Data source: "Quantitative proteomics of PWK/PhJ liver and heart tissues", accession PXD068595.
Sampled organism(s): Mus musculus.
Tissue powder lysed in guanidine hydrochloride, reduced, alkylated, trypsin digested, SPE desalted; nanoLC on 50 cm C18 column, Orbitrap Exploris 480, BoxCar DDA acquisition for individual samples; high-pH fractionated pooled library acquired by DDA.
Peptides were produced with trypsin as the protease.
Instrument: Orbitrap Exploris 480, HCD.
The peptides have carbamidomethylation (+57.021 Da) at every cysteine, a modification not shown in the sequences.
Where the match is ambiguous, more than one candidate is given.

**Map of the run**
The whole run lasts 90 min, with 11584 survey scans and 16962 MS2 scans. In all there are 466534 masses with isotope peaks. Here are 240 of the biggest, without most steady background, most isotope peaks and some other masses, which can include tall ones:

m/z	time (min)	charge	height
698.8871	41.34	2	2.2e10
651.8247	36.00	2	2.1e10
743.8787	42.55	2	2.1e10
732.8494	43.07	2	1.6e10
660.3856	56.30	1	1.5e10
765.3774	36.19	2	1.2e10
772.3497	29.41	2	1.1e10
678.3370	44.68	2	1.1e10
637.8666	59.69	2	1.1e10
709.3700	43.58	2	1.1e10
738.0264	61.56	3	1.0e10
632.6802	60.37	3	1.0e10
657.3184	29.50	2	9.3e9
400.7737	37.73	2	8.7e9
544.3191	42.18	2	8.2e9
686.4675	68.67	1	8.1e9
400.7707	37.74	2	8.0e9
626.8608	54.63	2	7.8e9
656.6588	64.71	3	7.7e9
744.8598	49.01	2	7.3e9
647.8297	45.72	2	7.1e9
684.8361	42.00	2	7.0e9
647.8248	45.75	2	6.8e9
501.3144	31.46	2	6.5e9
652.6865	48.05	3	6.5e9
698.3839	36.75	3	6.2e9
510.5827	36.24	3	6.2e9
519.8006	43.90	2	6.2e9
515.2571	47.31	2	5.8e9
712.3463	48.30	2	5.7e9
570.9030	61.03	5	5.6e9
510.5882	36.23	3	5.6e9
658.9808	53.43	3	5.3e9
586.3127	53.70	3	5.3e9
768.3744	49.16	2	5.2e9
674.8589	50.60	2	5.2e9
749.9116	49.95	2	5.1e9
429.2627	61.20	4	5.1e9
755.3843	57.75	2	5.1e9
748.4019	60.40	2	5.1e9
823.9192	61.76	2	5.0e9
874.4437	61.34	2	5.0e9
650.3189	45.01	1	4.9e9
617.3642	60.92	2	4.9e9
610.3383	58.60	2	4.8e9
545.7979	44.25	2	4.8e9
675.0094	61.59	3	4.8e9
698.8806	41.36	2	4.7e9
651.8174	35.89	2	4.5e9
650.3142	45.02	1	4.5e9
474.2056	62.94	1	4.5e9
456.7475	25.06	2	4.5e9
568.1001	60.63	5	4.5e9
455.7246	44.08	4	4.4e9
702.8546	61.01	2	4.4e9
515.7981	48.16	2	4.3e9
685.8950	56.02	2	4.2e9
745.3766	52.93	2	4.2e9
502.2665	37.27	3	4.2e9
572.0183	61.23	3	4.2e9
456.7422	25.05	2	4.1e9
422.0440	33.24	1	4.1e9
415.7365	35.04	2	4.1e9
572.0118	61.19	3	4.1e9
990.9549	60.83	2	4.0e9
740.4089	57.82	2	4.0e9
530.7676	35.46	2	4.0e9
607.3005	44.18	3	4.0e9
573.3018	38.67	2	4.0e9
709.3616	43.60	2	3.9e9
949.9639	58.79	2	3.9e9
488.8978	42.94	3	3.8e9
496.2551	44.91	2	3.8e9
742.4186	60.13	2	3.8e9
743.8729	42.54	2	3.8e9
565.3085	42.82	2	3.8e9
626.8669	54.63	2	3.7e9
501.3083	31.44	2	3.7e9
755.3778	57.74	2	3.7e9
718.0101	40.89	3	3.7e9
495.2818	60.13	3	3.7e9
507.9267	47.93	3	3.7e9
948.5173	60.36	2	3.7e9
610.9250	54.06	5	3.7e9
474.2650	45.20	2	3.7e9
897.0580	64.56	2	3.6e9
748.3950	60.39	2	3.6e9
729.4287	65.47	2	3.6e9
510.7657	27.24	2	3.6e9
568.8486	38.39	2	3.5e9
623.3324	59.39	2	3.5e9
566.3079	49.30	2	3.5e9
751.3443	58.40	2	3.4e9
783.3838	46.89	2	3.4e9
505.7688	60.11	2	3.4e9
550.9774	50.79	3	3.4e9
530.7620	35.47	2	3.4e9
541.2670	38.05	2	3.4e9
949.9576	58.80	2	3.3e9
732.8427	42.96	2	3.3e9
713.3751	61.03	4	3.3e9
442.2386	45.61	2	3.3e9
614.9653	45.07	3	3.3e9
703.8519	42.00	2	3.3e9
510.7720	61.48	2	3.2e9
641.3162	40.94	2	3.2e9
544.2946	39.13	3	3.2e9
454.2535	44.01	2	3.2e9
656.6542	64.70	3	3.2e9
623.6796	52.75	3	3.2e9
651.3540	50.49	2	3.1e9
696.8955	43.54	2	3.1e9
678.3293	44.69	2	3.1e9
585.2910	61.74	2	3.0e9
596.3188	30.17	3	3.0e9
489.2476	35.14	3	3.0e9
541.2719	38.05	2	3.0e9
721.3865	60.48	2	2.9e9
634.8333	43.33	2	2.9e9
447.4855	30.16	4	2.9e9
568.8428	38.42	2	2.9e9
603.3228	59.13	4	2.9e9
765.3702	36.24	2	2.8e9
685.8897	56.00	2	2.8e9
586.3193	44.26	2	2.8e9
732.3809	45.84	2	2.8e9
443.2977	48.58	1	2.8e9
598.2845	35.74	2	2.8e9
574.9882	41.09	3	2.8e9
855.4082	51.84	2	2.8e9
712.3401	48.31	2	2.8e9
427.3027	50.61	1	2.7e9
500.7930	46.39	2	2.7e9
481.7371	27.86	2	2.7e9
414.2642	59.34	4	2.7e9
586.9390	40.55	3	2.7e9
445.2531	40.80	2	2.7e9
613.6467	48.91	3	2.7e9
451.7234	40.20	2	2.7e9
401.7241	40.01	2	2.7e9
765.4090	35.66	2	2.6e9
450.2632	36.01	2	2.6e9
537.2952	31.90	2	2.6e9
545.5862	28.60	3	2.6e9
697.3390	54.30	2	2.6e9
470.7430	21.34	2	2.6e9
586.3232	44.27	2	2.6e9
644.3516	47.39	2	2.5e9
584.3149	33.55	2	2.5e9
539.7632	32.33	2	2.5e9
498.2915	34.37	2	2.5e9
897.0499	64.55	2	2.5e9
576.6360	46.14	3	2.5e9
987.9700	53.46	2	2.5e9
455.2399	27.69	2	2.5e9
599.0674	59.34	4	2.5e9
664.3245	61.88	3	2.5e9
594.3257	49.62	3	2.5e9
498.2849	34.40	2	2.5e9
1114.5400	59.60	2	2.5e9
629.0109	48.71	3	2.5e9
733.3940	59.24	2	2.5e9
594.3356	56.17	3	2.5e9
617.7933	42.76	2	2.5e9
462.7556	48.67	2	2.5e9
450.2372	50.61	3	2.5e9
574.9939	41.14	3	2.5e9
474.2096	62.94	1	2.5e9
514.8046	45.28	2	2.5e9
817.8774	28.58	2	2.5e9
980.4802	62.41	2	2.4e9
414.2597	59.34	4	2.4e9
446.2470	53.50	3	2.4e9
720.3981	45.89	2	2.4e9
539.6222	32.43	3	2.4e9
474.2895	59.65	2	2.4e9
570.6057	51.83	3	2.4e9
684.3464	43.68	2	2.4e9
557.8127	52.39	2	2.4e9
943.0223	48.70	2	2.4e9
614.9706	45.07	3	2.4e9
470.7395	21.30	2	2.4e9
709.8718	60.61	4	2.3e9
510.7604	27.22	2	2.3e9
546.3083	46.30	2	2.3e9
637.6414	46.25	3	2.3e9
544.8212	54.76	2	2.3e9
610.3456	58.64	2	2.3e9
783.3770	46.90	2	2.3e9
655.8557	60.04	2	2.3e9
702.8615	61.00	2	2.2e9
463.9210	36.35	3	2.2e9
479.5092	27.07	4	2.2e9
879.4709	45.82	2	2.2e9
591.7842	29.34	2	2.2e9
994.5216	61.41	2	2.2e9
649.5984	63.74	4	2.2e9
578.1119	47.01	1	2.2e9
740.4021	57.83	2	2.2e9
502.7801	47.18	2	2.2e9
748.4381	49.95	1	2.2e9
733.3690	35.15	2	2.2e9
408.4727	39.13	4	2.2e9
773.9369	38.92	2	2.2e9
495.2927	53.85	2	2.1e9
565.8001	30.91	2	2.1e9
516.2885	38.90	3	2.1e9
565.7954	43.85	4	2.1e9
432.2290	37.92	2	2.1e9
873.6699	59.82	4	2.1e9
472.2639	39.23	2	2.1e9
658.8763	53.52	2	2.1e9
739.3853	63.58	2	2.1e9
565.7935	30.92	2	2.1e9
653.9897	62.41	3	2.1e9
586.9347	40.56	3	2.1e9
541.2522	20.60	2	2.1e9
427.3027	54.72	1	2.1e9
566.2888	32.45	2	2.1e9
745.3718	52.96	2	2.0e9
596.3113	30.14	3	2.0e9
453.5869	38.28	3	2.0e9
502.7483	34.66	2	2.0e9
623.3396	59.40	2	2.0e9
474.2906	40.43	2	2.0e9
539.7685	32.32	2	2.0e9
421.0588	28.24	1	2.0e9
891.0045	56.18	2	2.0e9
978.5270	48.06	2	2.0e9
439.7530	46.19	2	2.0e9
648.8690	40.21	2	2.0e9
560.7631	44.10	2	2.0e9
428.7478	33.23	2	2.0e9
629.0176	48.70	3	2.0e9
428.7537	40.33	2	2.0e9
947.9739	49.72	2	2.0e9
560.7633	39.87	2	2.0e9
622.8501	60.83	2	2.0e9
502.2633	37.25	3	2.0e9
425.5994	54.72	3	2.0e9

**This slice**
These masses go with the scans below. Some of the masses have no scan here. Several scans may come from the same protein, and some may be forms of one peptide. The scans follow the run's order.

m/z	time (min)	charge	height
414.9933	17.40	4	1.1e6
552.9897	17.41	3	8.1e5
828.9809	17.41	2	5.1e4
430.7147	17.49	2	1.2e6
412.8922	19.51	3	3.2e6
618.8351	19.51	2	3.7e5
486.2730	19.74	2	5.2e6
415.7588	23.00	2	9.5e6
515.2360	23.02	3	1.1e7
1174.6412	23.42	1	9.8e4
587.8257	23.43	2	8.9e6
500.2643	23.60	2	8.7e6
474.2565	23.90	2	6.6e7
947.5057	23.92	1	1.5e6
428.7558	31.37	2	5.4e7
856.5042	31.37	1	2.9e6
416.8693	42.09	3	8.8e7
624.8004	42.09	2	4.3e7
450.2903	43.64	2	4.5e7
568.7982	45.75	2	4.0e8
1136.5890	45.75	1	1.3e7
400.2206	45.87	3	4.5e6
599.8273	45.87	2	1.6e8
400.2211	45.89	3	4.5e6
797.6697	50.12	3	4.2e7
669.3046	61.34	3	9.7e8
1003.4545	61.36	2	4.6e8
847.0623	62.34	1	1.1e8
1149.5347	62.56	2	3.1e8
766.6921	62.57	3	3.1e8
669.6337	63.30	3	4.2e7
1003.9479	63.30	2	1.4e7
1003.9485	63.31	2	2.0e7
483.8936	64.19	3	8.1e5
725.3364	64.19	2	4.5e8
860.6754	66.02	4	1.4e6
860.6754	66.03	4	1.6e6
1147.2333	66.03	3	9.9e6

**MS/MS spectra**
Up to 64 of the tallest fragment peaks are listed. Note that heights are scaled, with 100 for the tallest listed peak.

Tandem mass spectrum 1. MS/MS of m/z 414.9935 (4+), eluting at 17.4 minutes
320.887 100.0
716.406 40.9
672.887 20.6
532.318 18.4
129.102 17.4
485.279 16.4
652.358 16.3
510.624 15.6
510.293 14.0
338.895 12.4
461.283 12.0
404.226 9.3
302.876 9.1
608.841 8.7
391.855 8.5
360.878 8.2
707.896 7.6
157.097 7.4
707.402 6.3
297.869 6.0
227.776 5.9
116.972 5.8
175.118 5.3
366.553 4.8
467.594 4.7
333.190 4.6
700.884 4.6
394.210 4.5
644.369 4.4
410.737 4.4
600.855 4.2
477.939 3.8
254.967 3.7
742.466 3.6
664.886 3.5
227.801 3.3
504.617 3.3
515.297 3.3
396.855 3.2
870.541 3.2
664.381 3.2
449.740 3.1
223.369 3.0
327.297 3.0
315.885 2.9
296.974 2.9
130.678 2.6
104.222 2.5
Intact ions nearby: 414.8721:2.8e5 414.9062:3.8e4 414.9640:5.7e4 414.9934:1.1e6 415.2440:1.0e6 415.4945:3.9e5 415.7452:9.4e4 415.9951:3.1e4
Candidates:
* KPSGSSSRKPIASARK: 99%
Protein: Heterochromatin protein 1-binding protein 3 (Hp1bp3, Q3TEA8)
Peak annotations: 461.283 = y4, 532.318 = y5, 742.466 = y7, 870.541 = y8, 600.855 = y11++, 644.369 = y12++, 672.887 = y13++, 716.406 = y14++, 477.939 = y14+++, 510.293 = y15+++, 157.097 = b3++, 394.210 = b8++, 129.102 = y1-H2O, 515.297 = y5-NH3, 664.381 = y13-NH3++, 707.402 = y14-H2O++, 707.896 = y14-NH3++, 449.740 = b9-NH3++, 410.737 = prec-NH3++++, 510.624 = y15+++ M+1, 664.886 = y13-NH3++ M+1

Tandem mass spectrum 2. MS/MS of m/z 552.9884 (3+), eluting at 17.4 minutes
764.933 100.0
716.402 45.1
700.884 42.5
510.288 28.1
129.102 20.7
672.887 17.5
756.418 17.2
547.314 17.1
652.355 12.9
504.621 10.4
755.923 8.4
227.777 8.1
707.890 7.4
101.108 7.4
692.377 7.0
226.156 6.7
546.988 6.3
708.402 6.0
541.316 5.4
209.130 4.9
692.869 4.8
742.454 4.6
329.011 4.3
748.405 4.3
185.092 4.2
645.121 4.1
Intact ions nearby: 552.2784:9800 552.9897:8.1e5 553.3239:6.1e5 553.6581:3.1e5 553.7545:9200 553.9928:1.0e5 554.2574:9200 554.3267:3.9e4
The same neutral mass as scan 1, at another charge and at about the same time. Shared peaks include that scan's y7, y13++, y14++ and y15+++.
Candidates:
* KPSGSSSRKPIASARK: 90%
Protein: Heterochromatin protein 1-binding protein 3 (Hp1bp3, Q3TEA8)
Peak annotations: 742.454 = y7, 672.887 = y13++, 716.402 = y14++, 764.933 = y15++, 510.288 = y15+++, 226.156 = b2, 755.923 = b15++, 129.102 = y1-H2O, 707.890 = y14-NH3++, 756.418 = y15-NH3++, 209.130 = b2-NH3, 101.108 = a1, 546.988 = prec-H2O+++, 547.314 = prec-NH3+++, 185.092 = internal PS

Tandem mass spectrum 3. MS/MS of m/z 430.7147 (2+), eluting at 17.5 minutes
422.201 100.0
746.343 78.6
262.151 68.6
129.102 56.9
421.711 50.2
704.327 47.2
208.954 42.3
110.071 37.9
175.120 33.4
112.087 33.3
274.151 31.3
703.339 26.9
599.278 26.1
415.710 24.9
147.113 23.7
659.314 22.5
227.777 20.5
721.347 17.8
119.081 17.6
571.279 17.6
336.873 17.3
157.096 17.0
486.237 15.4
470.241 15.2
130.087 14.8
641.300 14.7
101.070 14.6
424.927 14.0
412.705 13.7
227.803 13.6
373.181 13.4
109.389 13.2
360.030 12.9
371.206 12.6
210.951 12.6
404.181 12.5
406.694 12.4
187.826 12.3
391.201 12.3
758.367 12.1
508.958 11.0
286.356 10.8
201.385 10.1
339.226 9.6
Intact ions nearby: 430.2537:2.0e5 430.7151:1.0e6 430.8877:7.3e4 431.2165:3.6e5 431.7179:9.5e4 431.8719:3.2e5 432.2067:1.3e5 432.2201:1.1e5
Candidates:
* RSPEESR: 40%
* something unlisted: 60%
Protein: 1-phosphatidylinositol 4,5-bisphosphate phosphodiesterase delta-3 (Plcd3, Q8K2J0), if the peptide is right
Peak annotations: 175.120 = y1, 262.151 = y2, 391.201 = y3, 704.327 = y6, 470.241 = b4, 599.278 = b5, 373.181 = y3-H2O, 421.711 = prec-H2O++, 422.201 = prec-NH3++, 112.087 = imm. R-NH3

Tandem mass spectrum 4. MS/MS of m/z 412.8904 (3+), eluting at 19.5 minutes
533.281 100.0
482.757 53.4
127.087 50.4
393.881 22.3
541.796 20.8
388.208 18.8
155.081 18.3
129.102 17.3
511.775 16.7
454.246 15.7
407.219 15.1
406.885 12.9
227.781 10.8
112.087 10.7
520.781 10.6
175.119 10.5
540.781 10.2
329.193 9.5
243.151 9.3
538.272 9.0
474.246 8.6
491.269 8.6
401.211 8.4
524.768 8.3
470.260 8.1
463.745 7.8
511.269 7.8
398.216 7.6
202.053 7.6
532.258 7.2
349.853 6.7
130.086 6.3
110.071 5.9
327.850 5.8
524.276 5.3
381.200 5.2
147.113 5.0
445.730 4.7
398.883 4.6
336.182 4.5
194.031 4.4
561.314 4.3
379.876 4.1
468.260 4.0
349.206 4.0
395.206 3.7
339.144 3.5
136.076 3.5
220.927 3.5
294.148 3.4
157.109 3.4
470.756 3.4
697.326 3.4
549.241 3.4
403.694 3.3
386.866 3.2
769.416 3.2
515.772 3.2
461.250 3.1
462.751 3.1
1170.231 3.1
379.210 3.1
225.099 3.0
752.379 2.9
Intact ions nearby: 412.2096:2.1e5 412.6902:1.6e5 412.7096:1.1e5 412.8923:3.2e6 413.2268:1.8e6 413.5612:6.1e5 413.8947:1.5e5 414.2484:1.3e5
Candidates:
* GPTGPRGERGPR: 99%
Protein: Collagen alpha-1(V) chain (Col5a1, O88207)
Peak annotations: 175.119 = y1, 329.193 = y3, 243.151 = y4++, 336.182 = y6++, 491.269 = y9++, 327.850 = y9+++, 541.796 = y10++, 393.881 = y11+++, 155.081 = b2, 157.109 = y1-H2O, 454.246 = y8-NH3++, 482.757 = y9-NH3++, 533.281 = y10-NH3++, 445.730 = b9-H2O++, 474.246 = b10-H2O++, 127.087 = a2, 406.885 = prec-H2O+++, 407.219 = prec-NH3+++, 112.087 = imm. R-NH3

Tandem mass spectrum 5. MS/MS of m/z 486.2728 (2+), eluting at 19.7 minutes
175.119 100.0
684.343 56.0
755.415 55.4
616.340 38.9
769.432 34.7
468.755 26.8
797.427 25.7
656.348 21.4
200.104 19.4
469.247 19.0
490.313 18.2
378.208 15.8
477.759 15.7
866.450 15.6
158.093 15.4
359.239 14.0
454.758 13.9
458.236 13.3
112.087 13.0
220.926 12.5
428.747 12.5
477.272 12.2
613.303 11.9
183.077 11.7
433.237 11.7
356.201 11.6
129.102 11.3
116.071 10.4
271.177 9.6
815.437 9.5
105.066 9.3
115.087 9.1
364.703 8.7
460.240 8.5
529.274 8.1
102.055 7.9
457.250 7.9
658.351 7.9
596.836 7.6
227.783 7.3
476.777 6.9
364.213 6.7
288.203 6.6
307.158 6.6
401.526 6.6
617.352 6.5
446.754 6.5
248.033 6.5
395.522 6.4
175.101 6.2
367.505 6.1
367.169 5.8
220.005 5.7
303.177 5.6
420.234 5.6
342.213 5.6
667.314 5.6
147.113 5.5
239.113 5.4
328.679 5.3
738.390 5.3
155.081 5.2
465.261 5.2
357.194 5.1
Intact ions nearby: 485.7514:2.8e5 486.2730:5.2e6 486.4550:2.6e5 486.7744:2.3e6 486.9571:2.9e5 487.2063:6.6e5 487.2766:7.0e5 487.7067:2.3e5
Candidates:
* AQREQAIR: 98%
Protein: Large ribosomal subunit protein eL24 (Rpl24, Q8BP67)
Peak annotations: 175.119 = y1, 288.203 = y2, 359.239 = y3, 616.340 = y5, 200.104 = b2, 356.201 = b3, 613.303 = b5, 307.158 = b5++, 684.343 = b6, 797.427 = b7, 158.093 = y1-NH3, 271.177 = y2-NH3, 342.213 = y3-NH3, 755.415 = y6-NH3, 378.208 = y6-NH3++, 183.077 = b2-NH3, 667.314 = b6-NH3, 656.348 = a6, 769.432 = a7, 477.272 = prec-H2O++, 477.759 = prec-NH3++, 102.055 = imm. E, 112.087 = imm. R-NH3

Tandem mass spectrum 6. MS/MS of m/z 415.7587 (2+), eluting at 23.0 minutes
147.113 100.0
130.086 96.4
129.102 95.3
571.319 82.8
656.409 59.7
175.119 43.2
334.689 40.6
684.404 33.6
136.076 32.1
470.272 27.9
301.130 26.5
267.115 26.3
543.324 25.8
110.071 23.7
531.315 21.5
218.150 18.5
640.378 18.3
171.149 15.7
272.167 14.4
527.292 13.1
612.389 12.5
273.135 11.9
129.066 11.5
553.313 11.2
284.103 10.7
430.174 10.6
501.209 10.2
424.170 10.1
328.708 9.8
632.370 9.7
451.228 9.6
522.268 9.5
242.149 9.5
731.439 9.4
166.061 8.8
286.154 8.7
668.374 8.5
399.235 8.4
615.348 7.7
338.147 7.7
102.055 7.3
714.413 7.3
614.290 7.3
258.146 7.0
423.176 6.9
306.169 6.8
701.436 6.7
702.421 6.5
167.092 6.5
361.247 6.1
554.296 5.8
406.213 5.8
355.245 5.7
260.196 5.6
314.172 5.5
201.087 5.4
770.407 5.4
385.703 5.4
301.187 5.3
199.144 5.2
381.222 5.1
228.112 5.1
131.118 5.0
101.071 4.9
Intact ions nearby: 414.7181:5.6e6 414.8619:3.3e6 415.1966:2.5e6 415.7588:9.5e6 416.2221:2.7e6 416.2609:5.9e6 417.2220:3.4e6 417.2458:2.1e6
Candidates:
* VVRDTIK: 99%
Protein: S-adenosylmethionine synthase isoform type-1 (Mat1a, Q91X83)
Peak annotations: 147.113 = y1, 260.196 = y2, 361.247 = y3, 632.370 = y5, 731.439 = y6, 199.144 = b2, 355.245 = b3, 470.272 = b4, 571.319 = b5, 684.404 = b6, 129.102 = y1-H2O, 130.086 = y1-NH3, 615.348 = y5-NH3, 714.413 = y6-NH3, 553.313 = b5-H2O, 554.296 = b5-NH3, 171.149 = a2, 543.324 = a5, 656.409 = a6
Likely interfering peptide: YHEALAK (2+), giving 218.150 = y2, 301.130 = b2, 430.174 = b3, 501.209 = b4, 531.315 = y5, 614.290 = b5, 668.374 = y6

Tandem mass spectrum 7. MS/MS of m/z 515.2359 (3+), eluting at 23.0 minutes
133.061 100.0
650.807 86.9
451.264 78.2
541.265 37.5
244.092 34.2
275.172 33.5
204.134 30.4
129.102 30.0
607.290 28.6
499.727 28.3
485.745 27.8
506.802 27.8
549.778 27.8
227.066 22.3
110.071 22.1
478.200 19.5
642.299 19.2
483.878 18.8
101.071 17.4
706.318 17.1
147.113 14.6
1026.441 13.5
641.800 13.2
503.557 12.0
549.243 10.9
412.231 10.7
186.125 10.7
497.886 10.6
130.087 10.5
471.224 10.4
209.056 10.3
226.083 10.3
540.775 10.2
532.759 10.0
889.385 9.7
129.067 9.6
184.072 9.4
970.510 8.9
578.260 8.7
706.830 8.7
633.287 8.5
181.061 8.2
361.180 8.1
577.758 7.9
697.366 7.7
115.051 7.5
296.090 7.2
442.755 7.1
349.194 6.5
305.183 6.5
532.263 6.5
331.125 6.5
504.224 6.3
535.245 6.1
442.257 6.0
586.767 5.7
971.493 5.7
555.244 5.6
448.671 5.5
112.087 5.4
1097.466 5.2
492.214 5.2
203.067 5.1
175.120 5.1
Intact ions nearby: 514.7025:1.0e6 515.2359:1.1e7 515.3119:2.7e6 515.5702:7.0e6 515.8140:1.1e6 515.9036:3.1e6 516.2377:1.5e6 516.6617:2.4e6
Candidates:
* DQSDQCLREHAGK: 99%
Protein: Methylcrotonoyl-CoA carboxylase subunit alpha, mitochondrial (Mccc1, Q99MR8)
Peak annotations: 147.113 = y1, 204.134 = y2, 275.172 = y3, 412.231 = y4, 697.366 = y6, 349.194 = y6++, 485.745 = y8++, 549.778 = y9++, 607.290 = y10++, 650.807 = y11++, 244.092 = b2, 331.125 = b3, 129.102 = y1-H2O, 130.087 = y1-NH3, 186.125 = y2-H2O, 540.775 = y9-H2O++, 641.800 = y11-H2O++, 642.299 = y11-NH3++, 706.318 = y12-NH3++, 226.083 = b2-H2O, 227.066 = b2-NH3, 129.067 = internal AG, 203.067 = internal SD, 101.071 = imm. Q, 110.071 = imm. H, 112.087 = imm. R-NH3

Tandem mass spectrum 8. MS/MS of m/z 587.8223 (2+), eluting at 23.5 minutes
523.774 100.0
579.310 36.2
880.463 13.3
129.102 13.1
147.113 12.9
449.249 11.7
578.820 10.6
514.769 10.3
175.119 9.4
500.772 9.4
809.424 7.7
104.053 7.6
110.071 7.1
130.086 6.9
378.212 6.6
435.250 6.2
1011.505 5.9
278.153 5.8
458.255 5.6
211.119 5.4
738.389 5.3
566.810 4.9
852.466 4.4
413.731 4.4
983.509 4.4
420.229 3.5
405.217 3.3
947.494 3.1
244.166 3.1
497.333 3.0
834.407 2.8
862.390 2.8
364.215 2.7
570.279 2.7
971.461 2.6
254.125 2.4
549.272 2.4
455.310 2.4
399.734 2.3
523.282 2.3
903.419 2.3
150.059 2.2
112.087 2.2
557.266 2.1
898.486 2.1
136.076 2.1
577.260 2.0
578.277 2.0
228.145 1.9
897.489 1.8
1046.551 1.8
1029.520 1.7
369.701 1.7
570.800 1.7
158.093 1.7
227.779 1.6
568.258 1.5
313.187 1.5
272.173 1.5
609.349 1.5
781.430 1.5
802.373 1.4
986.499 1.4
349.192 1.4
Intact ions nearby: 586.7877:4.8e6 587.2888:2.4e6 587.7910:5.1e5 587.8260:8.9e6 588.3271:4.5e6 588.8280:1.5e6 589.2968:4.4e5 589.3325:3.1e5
Candidates:
* ARLREEAAMK: 99%
Protein: Protein FAM162A (Fam162a, Q9D6U8)
Peak annotations: 147.113 = y1, 278.153 = y2, 349.192 = y3, 420.229 = y4, 549.272 = y5, 834.407 = y7, 947.494 = y8, 228.145 = b2, 497.333 = b4, 378.212 = b6++, 413.731 = b7++, 897.489 = b8, 449.249 = b8++, 514.769 = b9++, 129.102 = y1-H2O, 130.086 = y1-NH3, 211.119 = b2-NH3, 609.349 = b5-NH3, 738.389 = b6-NH3, 369.701 = b6-NH3++, 809.424 = b7-NH3, 405.217 = b7-NH3++, 880.463 = b8-NH3, 1011.505 = b9-NH3, 578.820 = prec-H2O++, 579.310 = prec-NH3++, 104.053 = imm. M, 112.087 = imm. R-NH3

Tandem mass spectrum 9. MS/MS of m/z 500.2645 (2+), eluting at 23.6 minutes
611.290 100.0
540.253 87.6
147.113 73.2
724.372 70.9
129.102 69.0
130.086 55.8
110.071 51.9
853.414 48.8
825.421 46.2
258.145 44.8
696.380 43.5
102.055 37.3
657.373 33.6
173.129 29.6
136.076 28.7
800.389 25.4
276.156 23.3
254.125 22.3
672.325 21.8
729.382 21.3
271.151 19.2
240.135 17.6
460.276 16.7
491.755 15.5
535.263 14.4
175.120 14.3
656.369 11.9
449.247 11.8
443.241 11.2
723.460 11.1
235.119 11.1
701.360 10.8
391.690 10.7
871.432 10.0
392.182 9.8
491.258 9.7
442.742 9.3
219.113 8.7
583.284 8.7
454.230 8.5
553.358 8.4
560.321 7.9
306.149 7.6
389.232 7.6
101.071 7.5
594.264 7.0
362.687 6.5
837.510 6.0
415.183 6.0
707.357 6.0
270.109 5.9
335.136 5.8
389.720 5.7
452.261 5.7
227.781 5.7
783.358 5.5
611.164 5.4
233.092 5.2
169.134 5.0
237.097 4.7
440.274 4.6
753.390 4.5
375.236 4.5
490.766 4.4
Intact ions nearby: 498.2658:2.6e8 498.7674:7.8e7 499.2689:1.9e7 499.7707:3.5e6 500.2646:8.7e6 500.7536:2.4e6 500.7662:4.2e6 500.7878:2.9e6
Candidates: not identified

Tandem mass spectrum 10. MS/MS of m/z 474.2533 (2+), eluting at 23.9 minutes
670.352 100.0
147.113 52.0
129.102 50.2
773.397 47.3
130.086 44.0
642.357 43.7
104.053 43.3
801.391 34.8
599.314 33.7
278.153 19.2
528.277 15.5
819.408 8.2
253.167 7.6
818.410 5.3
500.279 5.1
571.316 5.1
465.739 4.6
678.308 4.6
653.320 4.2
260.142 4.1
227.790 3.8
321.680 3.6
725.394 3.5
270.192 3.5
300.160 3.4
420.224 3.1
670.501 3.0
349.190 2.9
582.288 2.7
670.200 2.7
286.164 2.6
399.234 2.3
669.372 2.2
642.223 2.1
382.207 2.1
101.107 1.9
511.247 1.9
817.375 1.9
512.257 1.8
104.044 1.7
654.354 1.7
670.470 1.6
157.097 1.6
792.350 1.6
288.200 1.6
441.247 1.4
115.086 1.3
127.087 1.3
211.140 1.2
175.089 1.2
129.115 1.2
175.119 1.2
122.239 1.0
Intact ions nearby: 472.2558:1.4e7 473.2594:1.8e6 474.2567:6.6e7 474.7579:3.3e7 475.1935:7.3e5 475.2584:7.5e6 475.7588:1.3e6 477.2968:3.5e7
Relative to scan 8, this peptide measures about 227.14 Da lighter. Shared peaks include that scan's y1, y2, y3 and y4. Shifted by that mass, divided by the ion's charge: scan 8's b4 to 270.192 (b2 here), b7++ to 300.160 (b5++ here), b8 to 670.352 (b6 here).
Candidates:
* LREEAAMK: 99%
Protein: Protein FAM162A (Fam162a, Q9D6U8)
Peak annotations: 147.113 = y1, 278.153 = y2, 349.190 = y3, 420.224 = y4, 678.308 = y6, 270.192 = b2, 399.234 = b3, 528.277 = b4, 599.314 = b5, 300.160 = b5++, 670.352 = b6, 801.391 = b7, 129.102 = y1-H2O, 130.086 = y1-NH3, 260.142 = y2-H2O, 253.167 = b2-NH3, 382.207 = b3-NH3, 511.247 = b4-NH3, 582.288 = b5-NH3, 653.320 = b6-NH3, 500.279 = a4, 571.316 = a5, 642.357 = a6, 773.397 = a7, 465.739 = prec-NH3++, 101.107 = imm. K, 104.053 = imm. M, 129.115 = imm. R

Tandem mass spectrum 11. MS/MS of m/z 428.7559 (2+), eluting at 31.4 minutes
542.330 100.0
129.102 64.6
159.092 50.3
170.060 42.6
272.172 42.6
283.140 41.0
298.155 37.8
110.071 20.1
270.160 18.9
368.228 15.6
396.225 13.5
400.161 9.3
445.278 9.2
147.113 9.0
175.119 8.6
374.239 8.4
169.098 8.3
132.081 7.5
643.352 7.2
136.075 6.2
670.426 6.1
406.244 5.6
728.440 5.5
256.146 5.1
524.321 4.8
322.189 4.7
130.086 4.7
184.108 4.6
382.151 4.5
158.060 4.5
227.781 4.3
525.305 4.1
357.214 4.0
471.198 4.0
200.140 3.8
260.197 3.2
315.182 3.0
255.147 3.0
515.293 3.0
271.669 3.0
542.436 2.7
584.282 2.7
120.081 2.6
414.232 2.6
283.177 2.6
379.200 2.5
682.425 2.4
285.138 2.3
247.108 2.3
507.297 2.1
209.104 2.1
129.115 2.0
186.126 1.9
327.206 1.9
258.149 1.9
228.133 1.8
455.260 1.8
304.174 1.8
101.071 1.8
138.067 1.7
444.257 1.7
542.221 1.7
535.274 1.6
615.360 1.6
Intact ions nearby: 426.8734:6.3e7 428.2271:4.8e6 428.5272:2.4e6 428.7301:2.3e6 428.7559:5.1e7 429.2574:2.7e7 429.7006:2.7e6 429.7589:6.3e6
Candidates:
* WKPANLK: 99%
Protein: 3-hydroxyisobutyryl-CoA hydrolase, mitochondrial (Hibch, Q8QZS1)
Peak annotations: 147.113 = y1, 260.197 = y2, 374.239 = y3, 445.278 = y4, 542.330 = y5, 271.669 = y5++, 670.426 = y6, 315.182 = b2, 129.102 = y1-H2O, 130.086 = y1-NH3, 357.214 = y3-NH3, 525.305 = y5-NH3, 327.206 = y6-NH3++, 298.155 = b2-NH3, 283.140 = internal PAN, 396.225 = internal PANL, 159.092 = imm. W

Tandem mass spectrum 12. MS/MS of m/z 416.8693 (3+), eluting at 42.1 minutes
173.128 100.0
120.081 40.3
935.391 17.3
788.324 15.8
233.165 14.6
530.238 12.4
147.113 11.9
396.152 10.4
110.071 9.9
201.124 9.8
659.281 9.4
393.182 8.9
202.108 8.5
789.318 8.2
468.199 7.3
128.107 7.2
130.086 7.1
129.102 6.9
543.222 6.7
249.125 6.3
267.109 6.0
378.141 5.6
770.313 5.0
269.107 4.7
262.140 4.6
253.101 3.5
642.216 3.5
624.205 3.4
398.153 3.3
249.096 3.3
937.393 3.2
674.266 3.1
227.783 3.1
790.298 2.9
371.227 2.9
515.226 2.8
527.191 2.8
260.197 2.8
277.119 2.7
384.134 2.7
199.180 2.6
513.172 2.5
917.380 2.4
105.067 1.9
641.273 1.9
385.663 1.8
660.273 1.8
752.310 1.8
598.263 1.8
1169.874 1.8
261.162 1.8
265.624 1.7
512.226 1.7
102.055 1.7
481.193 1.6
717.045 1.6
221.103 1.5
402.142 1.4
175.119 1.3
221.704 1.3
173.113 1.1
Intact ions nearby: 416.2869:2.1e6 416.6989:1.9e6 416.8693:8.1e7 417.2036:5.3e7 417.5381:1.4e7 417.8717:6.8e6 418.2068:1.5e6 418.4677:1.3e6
Candidates:
* SIIFEEHMDK: 99%
Protein: 3-hydroxyisobutyryl-CoA hydrolase, mitochondrial (Hibch, Q8QZS1)
Peak annotations: 147.113 = y1, 262.140 = y2, 393.182 = y3, 530.238 = y4, 265.624 = y4++, 659.281 = y5, 788.324 = y6, 935.391 = y7, 468.199 = y7++, 201.124 = b2, 129.102 = y1-H2O, 130.086 = y1-NH3, 512.226 = y4-H2O, 641.273 = y5-H2O, 770.313 = y6-H2O, 385.663 = y6-H2O++, 917.380 = y7-H2O, 173.128 = a2, 233.165 = internal IF-CO, 249.096 = internal EH-H2O, 249.125 = internal FE-CO, 261.162 = internal IF, 267.109 = internal EH, 269.107 = internal HM, 277.119 = internal FE, 378.141 = internal EEH-H2O, 384.134 = internal HMD, 396.152 = internal EEH, 513.172 = internal EHMD, 527.191 = internal EEHM, 543.222 = internal FEEH, 102.055 = imm. E, 110.071 = imm. H, 120.081 = imm. F

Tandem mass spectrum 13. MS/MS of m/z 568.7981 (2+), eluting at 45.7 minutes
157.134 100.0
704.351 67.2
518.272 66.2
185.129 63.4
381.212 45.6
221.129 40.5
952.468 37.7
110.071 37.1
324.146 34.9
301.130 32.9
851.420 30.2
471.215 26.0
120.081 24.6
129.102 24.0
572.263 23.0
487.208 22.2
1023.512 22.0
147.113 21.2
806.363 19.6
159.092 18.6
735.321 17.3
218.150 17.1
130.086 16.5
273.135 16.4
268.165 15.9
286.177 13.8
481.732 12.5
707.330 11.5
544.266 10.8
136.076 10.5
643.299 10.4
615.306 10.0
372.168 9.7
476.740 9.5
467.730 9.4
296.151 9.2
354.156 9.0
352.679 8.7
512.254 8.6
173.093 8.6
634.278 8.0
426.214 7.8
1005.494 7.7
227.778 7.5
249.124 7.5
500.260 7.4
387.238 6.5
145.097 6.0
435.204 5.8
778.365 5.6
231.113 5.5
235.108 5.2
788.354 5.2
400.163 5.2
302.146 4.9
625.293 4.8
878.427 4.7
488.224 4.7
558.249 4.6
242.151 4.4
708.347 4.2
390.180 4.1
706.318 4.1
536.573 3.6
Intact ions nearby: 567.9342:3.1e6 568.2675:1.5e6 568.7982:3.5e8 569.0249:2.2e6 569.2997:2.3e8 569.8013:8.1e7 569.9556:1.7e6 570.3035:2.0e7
Candidates:
* LATFWHYAK: 99%
Protein: ATP synthase F(0) complex subunit g, mitochondrial (Atp5mg, Q9CPQ8)
Peak annotations: 147.113 = y1, 218.150 = y2, 381.212 = y3, 518.272 = y4, 704.351 = y5, 352.679 = y5++, 851.420 = y6, 426.214 = y6++, 952.468 = y7, 476.740 = y7++, 1023.512 = y8, 512.254 = y8++, 185.129 = b2, 286.177 = b3, 129.102 = y1-H2O, 130.086 = y1-NH3, 500.260 = y4-H2O, 467.730 = y7-H2O++, 1005.494 = y8-H2O, 268.165 = b3-H2O, 157.134 = a2, 145.097 = internal AT-CO, 173.093 = internal AT, 221.129 = internal TF-CO, 231.113 = internal TF-H2O, 235.108 = internal YA, 249.124 = internal TF, 273.135 = internal HY-CO, 296.151 = internal WH-CO, 301.130 = internal HY, 324.146 = internal WH, 372.168 = internal HYA, 435.204 = internal TFW, 471.215 = internal FWH, 487.208 = internal WHY, 558.249 = internal WHYA, 572.263 = internal TFWH, 634.278 = internal FWHY, 110.071 = imm. H, 120.081 = imm. F, 136.076 = imm. Y, 159.092 = imm. W

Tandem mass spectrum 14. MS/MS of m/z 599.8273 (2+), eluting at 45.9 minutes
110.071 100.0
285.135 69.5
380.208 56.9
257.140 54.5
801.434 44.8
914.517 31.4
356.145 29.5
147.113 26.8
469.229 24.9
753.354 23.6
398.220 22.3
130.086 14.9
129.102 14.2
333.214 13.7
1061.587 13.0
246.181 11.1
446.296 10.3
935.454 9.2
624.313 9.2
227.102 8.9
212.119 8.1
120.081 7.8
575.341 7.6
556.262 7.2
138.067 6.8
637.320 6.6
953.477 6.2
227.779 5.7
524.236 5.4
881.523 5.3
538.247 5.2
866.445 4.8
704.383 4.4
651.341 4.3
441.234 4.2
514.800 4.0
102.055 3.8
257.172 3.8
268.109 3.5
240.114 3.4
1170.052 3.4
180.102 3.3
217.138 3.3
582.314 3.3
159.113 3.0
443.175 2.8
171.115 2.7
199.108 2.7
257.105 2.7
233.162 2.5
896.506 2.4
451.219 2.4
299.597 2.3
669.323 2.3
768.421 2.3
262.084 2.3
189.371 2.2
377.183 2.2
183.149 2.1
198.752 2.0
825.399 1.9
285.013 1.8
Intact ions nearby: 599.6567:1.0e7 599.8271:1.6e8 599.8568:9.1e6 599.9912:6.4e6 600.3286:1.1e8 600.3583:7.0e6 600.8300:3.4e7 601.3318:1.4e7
Candidates:
* HFLPEEISVK: 99%
Protein: Heat shock protein beta-6 (Hspb6, Q5EBG6)
Peak annotations: 147.113 = y1, 246.181 = y2, 333.214 = y3, 446.296 = y4, 575.341 = y5, 704.383 = y6, 801.434 = y7, 914.517 = y8, 1061.587 = y9, 285.135 = b2, 398.220 = b3, 624.313 = b5, 753.354 = b6, 377.183 = b6++, 866.445 = b7, 953.477 = b8, 129.102 = y1-H2O, 130.086 = y1-NH3, 896.506 = y8-H2O, 380.208 = b3-H2O, 935.454 = b8-H2O, 257.140 = a2, 199.108 = internal PE-CO, 227.102 = internal PE, 356.145 = internal PEE, 469.229 = internal LPEE, 556.262 = internal PEEIS, 102.055 = imm. E, 110.071 = imm. H, 120.081 = imm. F

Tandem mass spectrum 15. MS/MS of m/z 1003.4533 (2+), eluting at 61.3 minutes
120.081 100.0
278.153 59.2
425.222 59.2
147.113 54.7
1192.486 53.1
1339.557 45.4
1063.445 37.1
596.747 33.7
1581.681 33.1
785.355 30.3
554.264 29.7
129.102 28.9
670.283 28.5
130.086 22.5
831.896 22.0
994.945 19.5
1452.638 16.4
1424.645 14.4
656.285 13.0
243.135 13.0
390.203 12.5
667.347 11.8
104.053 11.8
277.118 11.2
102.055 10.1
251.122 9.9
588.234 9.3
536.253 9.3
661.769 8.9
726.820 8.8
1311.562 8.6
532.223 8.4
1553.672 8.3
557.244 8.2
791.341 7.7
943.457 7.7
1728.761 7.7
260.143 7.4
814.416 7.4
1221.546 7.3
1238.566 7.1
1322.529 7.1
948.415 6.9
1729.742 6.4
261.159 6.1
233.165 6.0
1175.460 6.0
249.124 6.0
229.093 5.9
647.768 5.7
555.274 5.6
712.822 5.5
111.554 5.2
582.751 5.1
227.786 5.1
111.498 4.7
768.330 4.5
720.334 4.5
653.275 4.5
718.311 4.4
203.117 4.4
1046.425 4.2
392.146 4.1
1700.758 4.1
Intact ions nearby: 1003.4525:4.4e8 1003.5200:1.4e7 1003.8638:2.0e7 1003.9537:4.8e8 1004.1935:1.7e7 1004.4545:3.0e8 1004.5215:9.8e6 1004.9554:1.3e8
Candidates:
* NNDGRIDYDEFLEFMK: 99%
Protein: Troponin C, slow skeletal and cardiac muscles (Tnnc1, P19123)
Peak annotations: 147.113 = y1, 278.153 = y2, 425.222 = y3, 554.264 = y4, 667.347 = y5, 814.416 = y6, 943.457 = y7, 1221.546 = y9, 831.896 = y13++, 229.093 = b2, 557.244 = b5, 785.355 = b7, 948.415 = b8, 1063.445 = b9, 532.223 = b9++, 1192.486 = b10, 596.747 = b10++, 1339.557 = b11, 670.283 = b11++, 1452.638 = b12, 726.820 = b12++, 1581.681 = b13, 791.341 = b13++, 1728.761 = b14, 129.102 = y1-H2O, 130.086 = y1-NH3, 260.143 = y2-H2O, 536.253 = y4-H2O, 768.330 = b7-NH3, 1046.425 = b9-NH3, 1175.460 = b10-NH3, 588.234 = b10-NH3++, 1322.529 = b11-NH3, 661.769 = b11-NH3++, 718.311 = b12-NH3++, 1311.562 = a11, 1424.645 = a12, 1700.758 = a14, 994.945 = prec-NH3++, 233.165 = internal FL-CO, 243.135 = internal LE, 249.124 = internal EF-CO, 261.159 = internal FL, 277.118 = internal EF, 390.203 = internal EFL, 392.146 = internal DEF, 102.055 = imm. E, 104.053 = imm. M, 120.081 = imm. F

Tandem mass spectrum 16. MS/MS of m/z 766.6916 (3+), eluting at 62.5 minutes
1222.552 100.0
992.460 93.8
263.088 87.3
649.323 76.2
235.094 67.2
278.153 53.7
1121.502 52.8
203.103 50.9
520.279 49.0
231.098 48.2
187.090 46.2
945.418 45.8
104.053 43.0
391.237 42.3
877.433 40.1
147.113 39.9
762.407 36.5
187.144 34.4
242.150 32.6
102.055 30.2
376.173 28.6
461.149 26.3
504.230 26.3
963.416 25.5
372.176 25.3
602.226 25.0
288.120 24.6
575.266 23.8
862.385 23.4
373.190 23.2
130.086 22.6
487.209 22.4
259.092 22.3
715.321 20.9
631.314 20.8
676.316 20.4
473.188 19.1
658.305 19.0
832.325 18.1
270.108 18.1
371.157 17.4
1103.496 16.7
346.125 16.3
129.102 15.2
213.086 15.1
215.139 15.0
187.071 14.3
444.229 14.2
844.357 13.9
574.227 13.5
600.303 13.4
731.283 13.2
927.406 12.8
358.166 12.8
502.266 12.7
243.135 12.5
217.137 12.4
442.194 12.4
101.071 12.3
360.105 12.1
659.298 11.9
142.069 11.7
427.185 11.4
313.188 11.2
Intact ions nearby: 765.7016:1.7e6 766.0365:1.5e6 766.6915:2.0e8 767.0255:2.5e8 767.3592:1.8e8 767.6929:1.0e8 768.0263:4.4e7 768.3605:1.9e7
Candidates:
* MMLQATGETITEDDIEELMK: 99%
Protein: Troponin C, slow skeletal and cardiac muscles (Tnnc1, P19123)
Peak annotations: 147.113 = y1, 278.153 = y2, 391.237 = y3, 520.279 = y4, 649.323 = y5, 762.407 = y6, 877.433 = y7, 992.460 = y8, 1121.502 = y9, 1222.552 = y10, 263.088 = b2, 376.173 = b3, 504.230 = b4, 575.266 = b5, 676.316 = b6, 862.385 = b8, 129.102 = y1-H2O, 130.086 = y1-NH3, 502.266 = y4-H2O, 631.314 = y5-H2O, 373.190 = y6-NH3++, 1103.496 = y9-H2O, 358.166 = b3-H2O, 487.209 = b4-NH3, 658.305 = b6-H2O, 715.321 = b7-H2O, 945.418 = b9-H2O, 235.094 = a2, 187.071 = internal GE, 187.144 = internal TI-CO, 203.103 = internal ET-CO, 213.086 = internal ET-H2O, 215.139 = internal TI, 231.098 = internal ET, 242.150 = internal LQ, 243.135 = internal IE, 259.092 = internal EE, 270.108 = internal TGE-H2O, 288.120 = internal TGE, 313.188 = internal LQA, 346.125 = internal TED, 360.105 = internal EDD, 372.176 = internal IEE, 444.229 = internal MLQA, 461.149 = internal TEDD, 473.188 = internal EDDI, 101.071 = imm. Q, 102.055 = imm. E, 104.053 = imm. M

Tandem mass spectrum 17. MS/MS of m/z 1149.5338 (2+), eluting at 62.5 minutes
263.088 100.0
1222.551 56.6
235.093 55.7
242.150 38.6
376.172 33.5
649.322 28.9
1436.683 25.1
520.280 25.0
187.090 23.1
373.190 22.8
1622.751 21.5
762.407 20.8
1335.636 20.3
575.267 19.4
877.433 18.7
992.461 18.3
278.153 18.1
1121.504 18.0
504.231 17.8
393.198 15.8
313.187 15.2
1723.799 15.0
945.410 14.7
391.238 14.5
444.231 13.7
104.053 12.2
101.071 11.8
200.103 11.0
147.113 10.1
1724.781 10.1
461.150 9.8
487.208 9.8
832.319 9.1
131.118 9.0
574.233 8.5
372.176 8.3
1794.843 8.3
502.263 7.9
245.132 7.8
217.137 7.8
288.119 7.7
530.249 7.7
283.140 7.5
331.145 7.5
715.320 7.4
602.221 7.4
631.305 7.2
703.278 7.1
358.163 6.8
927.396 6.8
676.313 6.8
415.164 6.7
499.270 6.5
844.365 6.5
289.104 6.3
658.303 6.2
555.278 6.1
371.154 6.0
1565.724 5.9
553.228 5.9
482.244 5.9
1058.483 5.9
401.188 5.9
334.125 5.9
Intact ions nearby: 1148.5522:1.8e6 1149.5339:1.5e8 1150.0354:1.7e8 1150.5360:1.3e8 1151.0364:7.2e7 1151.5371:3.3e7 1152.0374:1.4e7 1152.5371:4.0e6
Same neutral mass as scan 16, in a different charge state and at about the same time. Shared peaks include scan 16's y3, y4, y5, y6, y7, y8, y9 and y10.
Candidates:
* MMLQATGETITEDDIEELMK: 99%
Protein: Troponin C, slow skeletal and cardiac muscles (Tnnc1, P19123)
Peak annotations: 147.113 = y1, 278.153 = y2, 391.238 = y3, 520.280 = y4, 649.322 = y5, 762.407 = y6, 877.433 = y7, 992.461 = y8, 1121.504 = y9, 1222.551 = y10, 1335.636 = y11, 1436.683 = y12, 1565.724 = y13, 1622.751 = y14, 1723.799 = y15, 1794.843 = y16, 263.088 = b2, 376.172 = b3, 504.231 = b4, 575.267 = b5, 676.313 = b6, 358.163 = b3-H2O, 487.208 = b4-NH3, 658.303 = b6-H2O, 715.320 = b7-H2O, 844.365 = b8-H2O, 945.410 = b9-H2O, 235.093 = a2, 200.103 = internal QA, 217.137 = internal ML-CO, 242.150 = internal LQ, 245.132 = internal ML, 288.119 = internal TGE, 313.187 = internal LQA, 372.176 = internal IEE, 373.190 = internal MLQ, 444.231 = internal MLQA, 461.150 = internal TEDD, 101.071 = imm. Q, 104.053 = imm. M

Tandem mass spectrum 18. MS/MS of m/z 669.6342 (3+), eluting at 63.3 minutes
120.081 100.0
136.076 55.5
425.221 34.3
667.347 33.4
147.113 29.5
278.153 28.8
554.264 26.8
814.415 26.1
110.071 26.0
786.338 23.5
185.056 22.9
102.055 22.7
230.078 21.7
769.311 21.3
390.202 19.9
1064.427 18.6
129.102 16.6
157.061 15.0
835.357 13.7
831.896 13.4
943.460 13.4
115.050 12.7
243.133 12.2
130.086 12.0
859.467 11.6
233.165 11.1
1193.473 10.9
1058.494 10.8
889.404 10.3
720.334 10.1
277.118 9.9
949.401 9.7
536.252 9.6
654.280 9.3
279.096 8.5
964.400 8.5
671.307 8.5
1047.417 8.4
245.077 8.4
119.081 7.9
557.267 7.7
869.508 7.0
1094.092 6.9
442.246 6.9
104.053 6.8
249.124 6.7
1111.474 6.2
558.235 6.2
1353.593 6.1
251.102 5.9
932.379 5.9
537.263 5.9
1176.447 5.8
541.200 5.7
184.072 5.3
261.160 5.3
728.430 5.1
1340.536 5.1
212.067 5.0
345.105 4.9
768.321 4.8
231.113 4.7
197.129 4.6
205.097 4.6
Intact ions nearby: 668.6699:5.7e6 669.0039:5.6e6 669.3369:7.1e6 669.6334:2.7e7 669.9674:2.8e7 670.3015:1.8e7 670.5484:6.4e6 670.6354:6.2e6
Against scan 15, the neutral mass is about 0.99 Da heavier. Recurring here: that scan's y1, y2, y3, y4, y5, y6, y7 and y13++. Shifted by that mass: scan 15's b2 to 230.078, b7 to 786.338, b8 to 949.401, b9 to 1064.427, b10 to 1193.473.
Candidates:
* NN(+0.98)DGRIDYDEFLEFMK: 95%
* N(+0.98)NDGRIDYDEFLEFMK: 5%
The doubt is over which residue is modified.
Protein: Troponin C, slow skeletal and cardiac muscles (Tnnc1, P19123)
Peak annotations, taking the likeliest candidate: 147.113 = y1, 278.153 = y2, 425.221 = y3, 554.264 = y4, 667.347 = y5, 814.415 = y6, 943.460 = y7, 1058.494 = y8, 831.896 = y13++, 889.404 = y14++, 230.078 = b2, 345.105 = b3, 671.307 = b6, 786.338 = b7, 949.401 = b8, 1064.427 = b9, 1193.473 = b10, 1340.536 = b11, 129.102 = y1-H2O, 130.086 = y1-NH3, 536.252 = y4-H2O, 212.067 = b2-H2O, 541.200 = b5-NH3, 654.280 = b6-NH3, 768.321 = b7-H2O, 769.311 = b7-NH3, 932.379 = b8-NH3, 1176.447 = b10-NH3, 233.165 = internal FL-CO, 243.133 = internal LE, 245.077 = internal DE, 249.124 = internal EF-CO, 251.102 = internal DY-CO, 261.160 = internal FL, 277.118 = internal EF, 279.096 = internal DY, 390.202 = internal EFL, 102.055 = imm. E, 104.053 = imm. M, 120.081 = imm. F, 136.076 = imm. Y

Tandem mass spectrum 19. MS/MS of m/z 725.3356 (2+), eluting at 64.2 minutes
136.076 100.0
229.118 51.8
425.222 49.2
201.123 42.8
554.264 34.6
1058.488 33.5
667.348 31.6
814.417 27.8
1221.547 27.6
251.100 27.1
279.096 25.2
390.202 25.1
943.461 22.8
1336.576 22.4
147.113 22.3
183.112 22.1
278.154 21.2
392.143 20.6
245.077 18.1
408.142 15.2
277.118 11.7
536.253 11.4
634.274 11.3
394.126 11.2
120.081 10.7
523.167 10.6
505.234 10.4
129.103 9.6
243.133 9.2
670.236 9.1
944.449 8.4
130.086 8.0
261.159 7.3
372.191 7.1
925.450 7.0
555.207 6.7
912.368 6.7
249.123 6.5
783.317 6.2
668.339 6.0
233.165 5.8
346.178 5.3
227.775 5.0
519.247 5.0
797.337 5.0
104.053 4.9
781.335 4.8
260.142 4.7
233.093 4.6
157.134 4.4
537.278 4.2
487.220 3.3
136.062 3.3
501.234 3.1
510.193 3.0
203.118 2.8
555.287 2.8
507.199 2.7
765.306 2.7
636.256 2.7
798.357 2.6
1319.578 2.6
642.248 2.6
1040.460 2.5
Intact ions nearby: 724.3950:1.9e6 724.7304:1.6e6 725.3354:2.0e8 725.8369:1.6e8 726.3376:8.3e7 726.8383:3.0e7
Relative to scan 15, the neutral mass is about 556.24 Da lighter. Shared peaks include that scan's y1, y2, y3, y4, y5, y6, y7 and y9. Shifted by that mass: that scan's b7 to 229.118 (b2 here), b10 to 636.256 (b5 here), b11 to 783.317 (b6 here).
Candidates:
* IDYDEFLEFMK: 99%
Protein: Troponin C, slow skeletal and cardiac muscles (Tnnc1, P19123)
Peak annotations: 147.113 = y1, 278.154 = y2, 425.222 = y3, 554.264 = y4, 667.348 = y5, 814.417 = y6, 943.461 = y7, 1058.488 = y8, 1221.547 = y9, 1336.576 = y10, 229.118 = b2, 636.256 = b5, 783.317 = b6, 129.103 = y1-H2O, 130.086 = y1-NH3, 260.142 = y2-H2O, 536.253 = y4-H2O, 925.450 = y7-H2O, 765.306 = b6-H2O, 201.123 = a2, 233.165 = internal FL-CO, 243.133 = internal LE, 245.077 = internal DE, 249.123 = internal EF-CO, 251.100 = internal DY-CO, 261.159 = internal FL, 277.118 = internal EF, 279.096 = internal DY, 372.191 = internal EFL-H2O, 390.202 = internal EFL, 392.143 = internal DEF, 394.126 = internal DYD, 408.142 = internal YDE, 519.247 = internal EFLE, 523.167 = internal DYDE, 555.207 = internal YDEF, 104.053 = imm. M, 120.081 = imm. F, 136.076 = imm. Y

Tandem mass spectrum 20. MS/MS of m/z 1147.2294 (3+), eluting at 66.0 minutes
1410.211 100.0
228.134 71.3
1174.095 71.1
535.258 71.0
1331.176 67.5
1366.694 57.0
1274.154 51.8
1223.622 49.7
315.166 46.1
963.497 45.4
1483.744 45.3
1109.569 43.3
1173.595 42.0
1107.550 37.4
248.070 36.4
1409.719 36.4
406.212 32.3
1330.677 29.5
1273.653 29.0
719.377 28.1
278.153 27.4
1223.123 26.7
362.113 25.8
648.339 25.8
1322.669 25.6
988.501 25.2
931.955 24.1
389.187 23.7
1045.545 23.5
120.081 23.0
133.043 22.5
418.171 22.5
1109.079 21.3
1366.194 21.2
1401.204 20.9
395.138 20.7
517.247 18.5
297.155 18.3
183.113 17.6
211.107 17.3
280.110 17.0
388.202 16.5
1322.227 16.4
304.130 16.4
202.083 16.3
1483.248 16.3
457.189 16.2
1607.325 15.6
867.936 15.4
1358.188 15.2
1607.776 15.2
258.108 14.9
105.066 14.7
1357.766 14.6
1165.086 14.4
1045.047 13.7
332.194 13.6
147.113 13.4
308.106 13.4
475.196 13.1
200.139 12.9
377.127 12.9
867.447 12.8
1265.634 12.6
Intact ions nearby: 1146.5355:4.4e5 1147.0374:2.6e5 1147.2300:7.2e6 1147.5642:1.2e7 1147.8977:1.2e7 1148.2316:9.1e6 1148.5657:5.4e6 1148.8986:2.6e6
Candidates:
* INSCFSANTVEQIIENLRQDGSPFAIEQMK: 99%
Protein: 3-hydroxyisobutyryl-CoA hydrolase, mitochondrial (Hibch, Q8QZS1)
Peak annotations: 147.113 = y1, 278.153 = y2, 406.212 = y3, 535.258 = y4, 648.339 = y5, 719.377 = y6, 963.497 = y8, 1107.550 = y10, 867.447 = y15++, 931.955 = y16++, 988.501 = y17++, 1045.047 = y18++, 1109.079 = y19++, 1173.595 = y20++, 1223.123 = y21++, 1273.653 = y22++, 1330.677 = y23++, 1366.194 = y24++, 1409.719 = y25++, 1483.248 = y26++, 228.134 = b2, 315.166 = b3, 475.196 = b4, 1109.569 = b19++, 388.202 = y3-H2O, 389.187 = y3-NH3, 517.247 = y4-H2O, 1165.086 = y20-NH3++, 1401.204 = y25-NH3++, 211.107 = b2-NH3, 297.155 = b3-H2O, 457.189 = b4-H2O, 200.139 = a2, 202.083 = internal NS, 248.070 = internal SC, 258.108 = internal EQ, 280.110 = internal CF-CO, 308.106 = internal CF, 362.113 = internal NSC, 377.127 = internal SCF-H2O, 395.138 = internal SCF, 120.081 = imm. F, 133.043 = imm. C(cam), 1045.545 = y18++ M+1, 1174.095 = y20++ M+1, 1223.622 = y21++ M+1, 1274.154 = y22++ M+1, 1331.176 = y23++ M+1, 1366.694 = y24++ M+1, 1410.211 = y25++ M+1, 1483.744 = y26++ M+1

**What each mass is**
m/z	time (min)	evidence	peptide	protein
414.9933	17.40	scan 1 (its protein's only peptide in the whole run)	KPSGSSSRKPIASARK	Hp1bp3 (rests on one peptide)
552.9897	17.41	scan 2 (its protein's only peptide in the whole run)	KPSGSSSRKPIASARK	Hp1bp3 (rests on one peptide)
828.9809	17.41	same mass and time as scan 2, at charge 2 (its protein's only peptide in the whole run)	KPSGSSSRKPIASARK	Hp1bp3 (rests on one peptide)
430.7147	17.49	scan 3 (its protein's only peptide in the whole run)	RSPEESR (only a guess)	Plcd3, if the peptide is right (rests on one peptide)
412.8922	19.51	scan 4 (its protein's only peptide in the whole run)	GPTGPRGERGPR	Col5a1 (rests on one peptide)
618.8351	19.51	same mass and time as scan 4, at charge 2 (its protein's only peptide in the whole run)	GPTGPRGERGPR	Col5a1 (rests on one peptide)
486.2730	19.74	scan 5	AQREQAIR	Rpl24
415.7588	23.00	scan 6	VVRDTIK	Mat1a
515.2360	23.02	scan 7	DQSDQCLREHAGK	Mccc1
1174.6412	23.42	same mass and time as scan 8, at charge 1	ARLREEAAMK	Fam162a
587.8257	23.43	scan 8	ARLREEAAMK	Fam162a
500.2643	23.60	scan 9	unlabelled	-
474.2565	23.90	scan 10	LREEAAMK	Fam162a
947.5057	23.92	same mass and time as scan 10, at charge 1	LREEAAMK	Fam162a
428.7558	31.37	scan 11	WKPANLK	Hibch
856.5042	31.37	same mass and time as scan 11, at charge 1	WKPANLK	Hibch
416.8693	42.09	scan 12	SIIFEEHMDK	Hibch
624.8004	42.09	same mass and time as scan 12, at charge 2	SIIFEEHMDK	Hibch
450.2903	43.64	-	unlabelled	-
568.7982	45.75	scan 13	LATFWHYAK	Atp5mg
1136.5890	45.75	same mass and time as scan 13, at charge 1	LATFWHYAK	Atp5mg
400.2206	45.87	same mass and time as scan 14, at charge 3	HFLPEEISVK	Hspb6
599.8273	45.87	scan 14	HFLPEEISVK	Hspb6
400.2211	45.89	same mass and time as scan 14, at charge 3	HFLPEEISVK	Hspb6
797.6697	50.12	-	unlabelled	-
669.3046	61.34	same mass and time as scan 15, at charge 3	NNDGRIDYDEFLEFMK	Tnnc1
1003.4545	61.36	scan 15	NNDGRIDYDEFLEFMK	Tnnc1
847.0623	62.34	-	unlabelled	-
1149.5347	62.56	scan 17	MMLQATGETITEDDIEELMK	Tnnc1
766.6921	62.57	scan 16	MMLQATGETITEDDIEELMK	Tnnc1
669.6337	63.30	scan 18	NN(+0.98)DGRIDYDEFLEFMK (site uncertain)	Tnnc1
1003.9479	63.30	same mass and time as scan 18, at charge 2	NN(+0.98)DGRIDYDEFLEFMK (site uncertain)	Tnnc1
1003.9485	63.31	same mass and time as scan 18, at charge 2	NN(+0.98)DGRIDYDEFLEFMK (site uncertain)	Tnnc1
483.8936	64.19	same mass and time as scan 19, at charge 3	IDYDEFLEFMK	Tnnc1
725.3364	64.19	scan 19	IDYDEFLEFMK	Tnnc1
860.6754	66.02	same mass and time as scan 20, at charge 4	INSCFSANTVEQIIENLRQDGSPFAIEQMK	Hibch
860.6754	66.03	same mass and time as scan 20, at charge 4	INSCFSANTVEQIIENLRQDGSPFAIEQMK	Hibch
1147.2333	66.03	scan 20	INSCFSANTVEQIIENLRQDGSPFAIEQMK	Hibch

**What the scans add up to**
- Scans 8 and 10: 2 peptides of Protein FAM162A (Fam162a, Q9D6U8). These scans cover residues 142-151 of its 155 residues.
- Scans 11, 12 and 20: 3 peptides of 3-hydroxyisobutyryl-CoA hydrolase, mitochondrial (Hibch, Q8QZS1). These scans cover residues 257-296 and 358-364 of its 385 residues.
- Scans 15, 16, 17, 18 and 19: 3 peptides of Troponin C, slow skeletal and cardiac muscles (Tnnc1, P19123). These scans cover residues 119-138 and 143-158 of its 161 residues.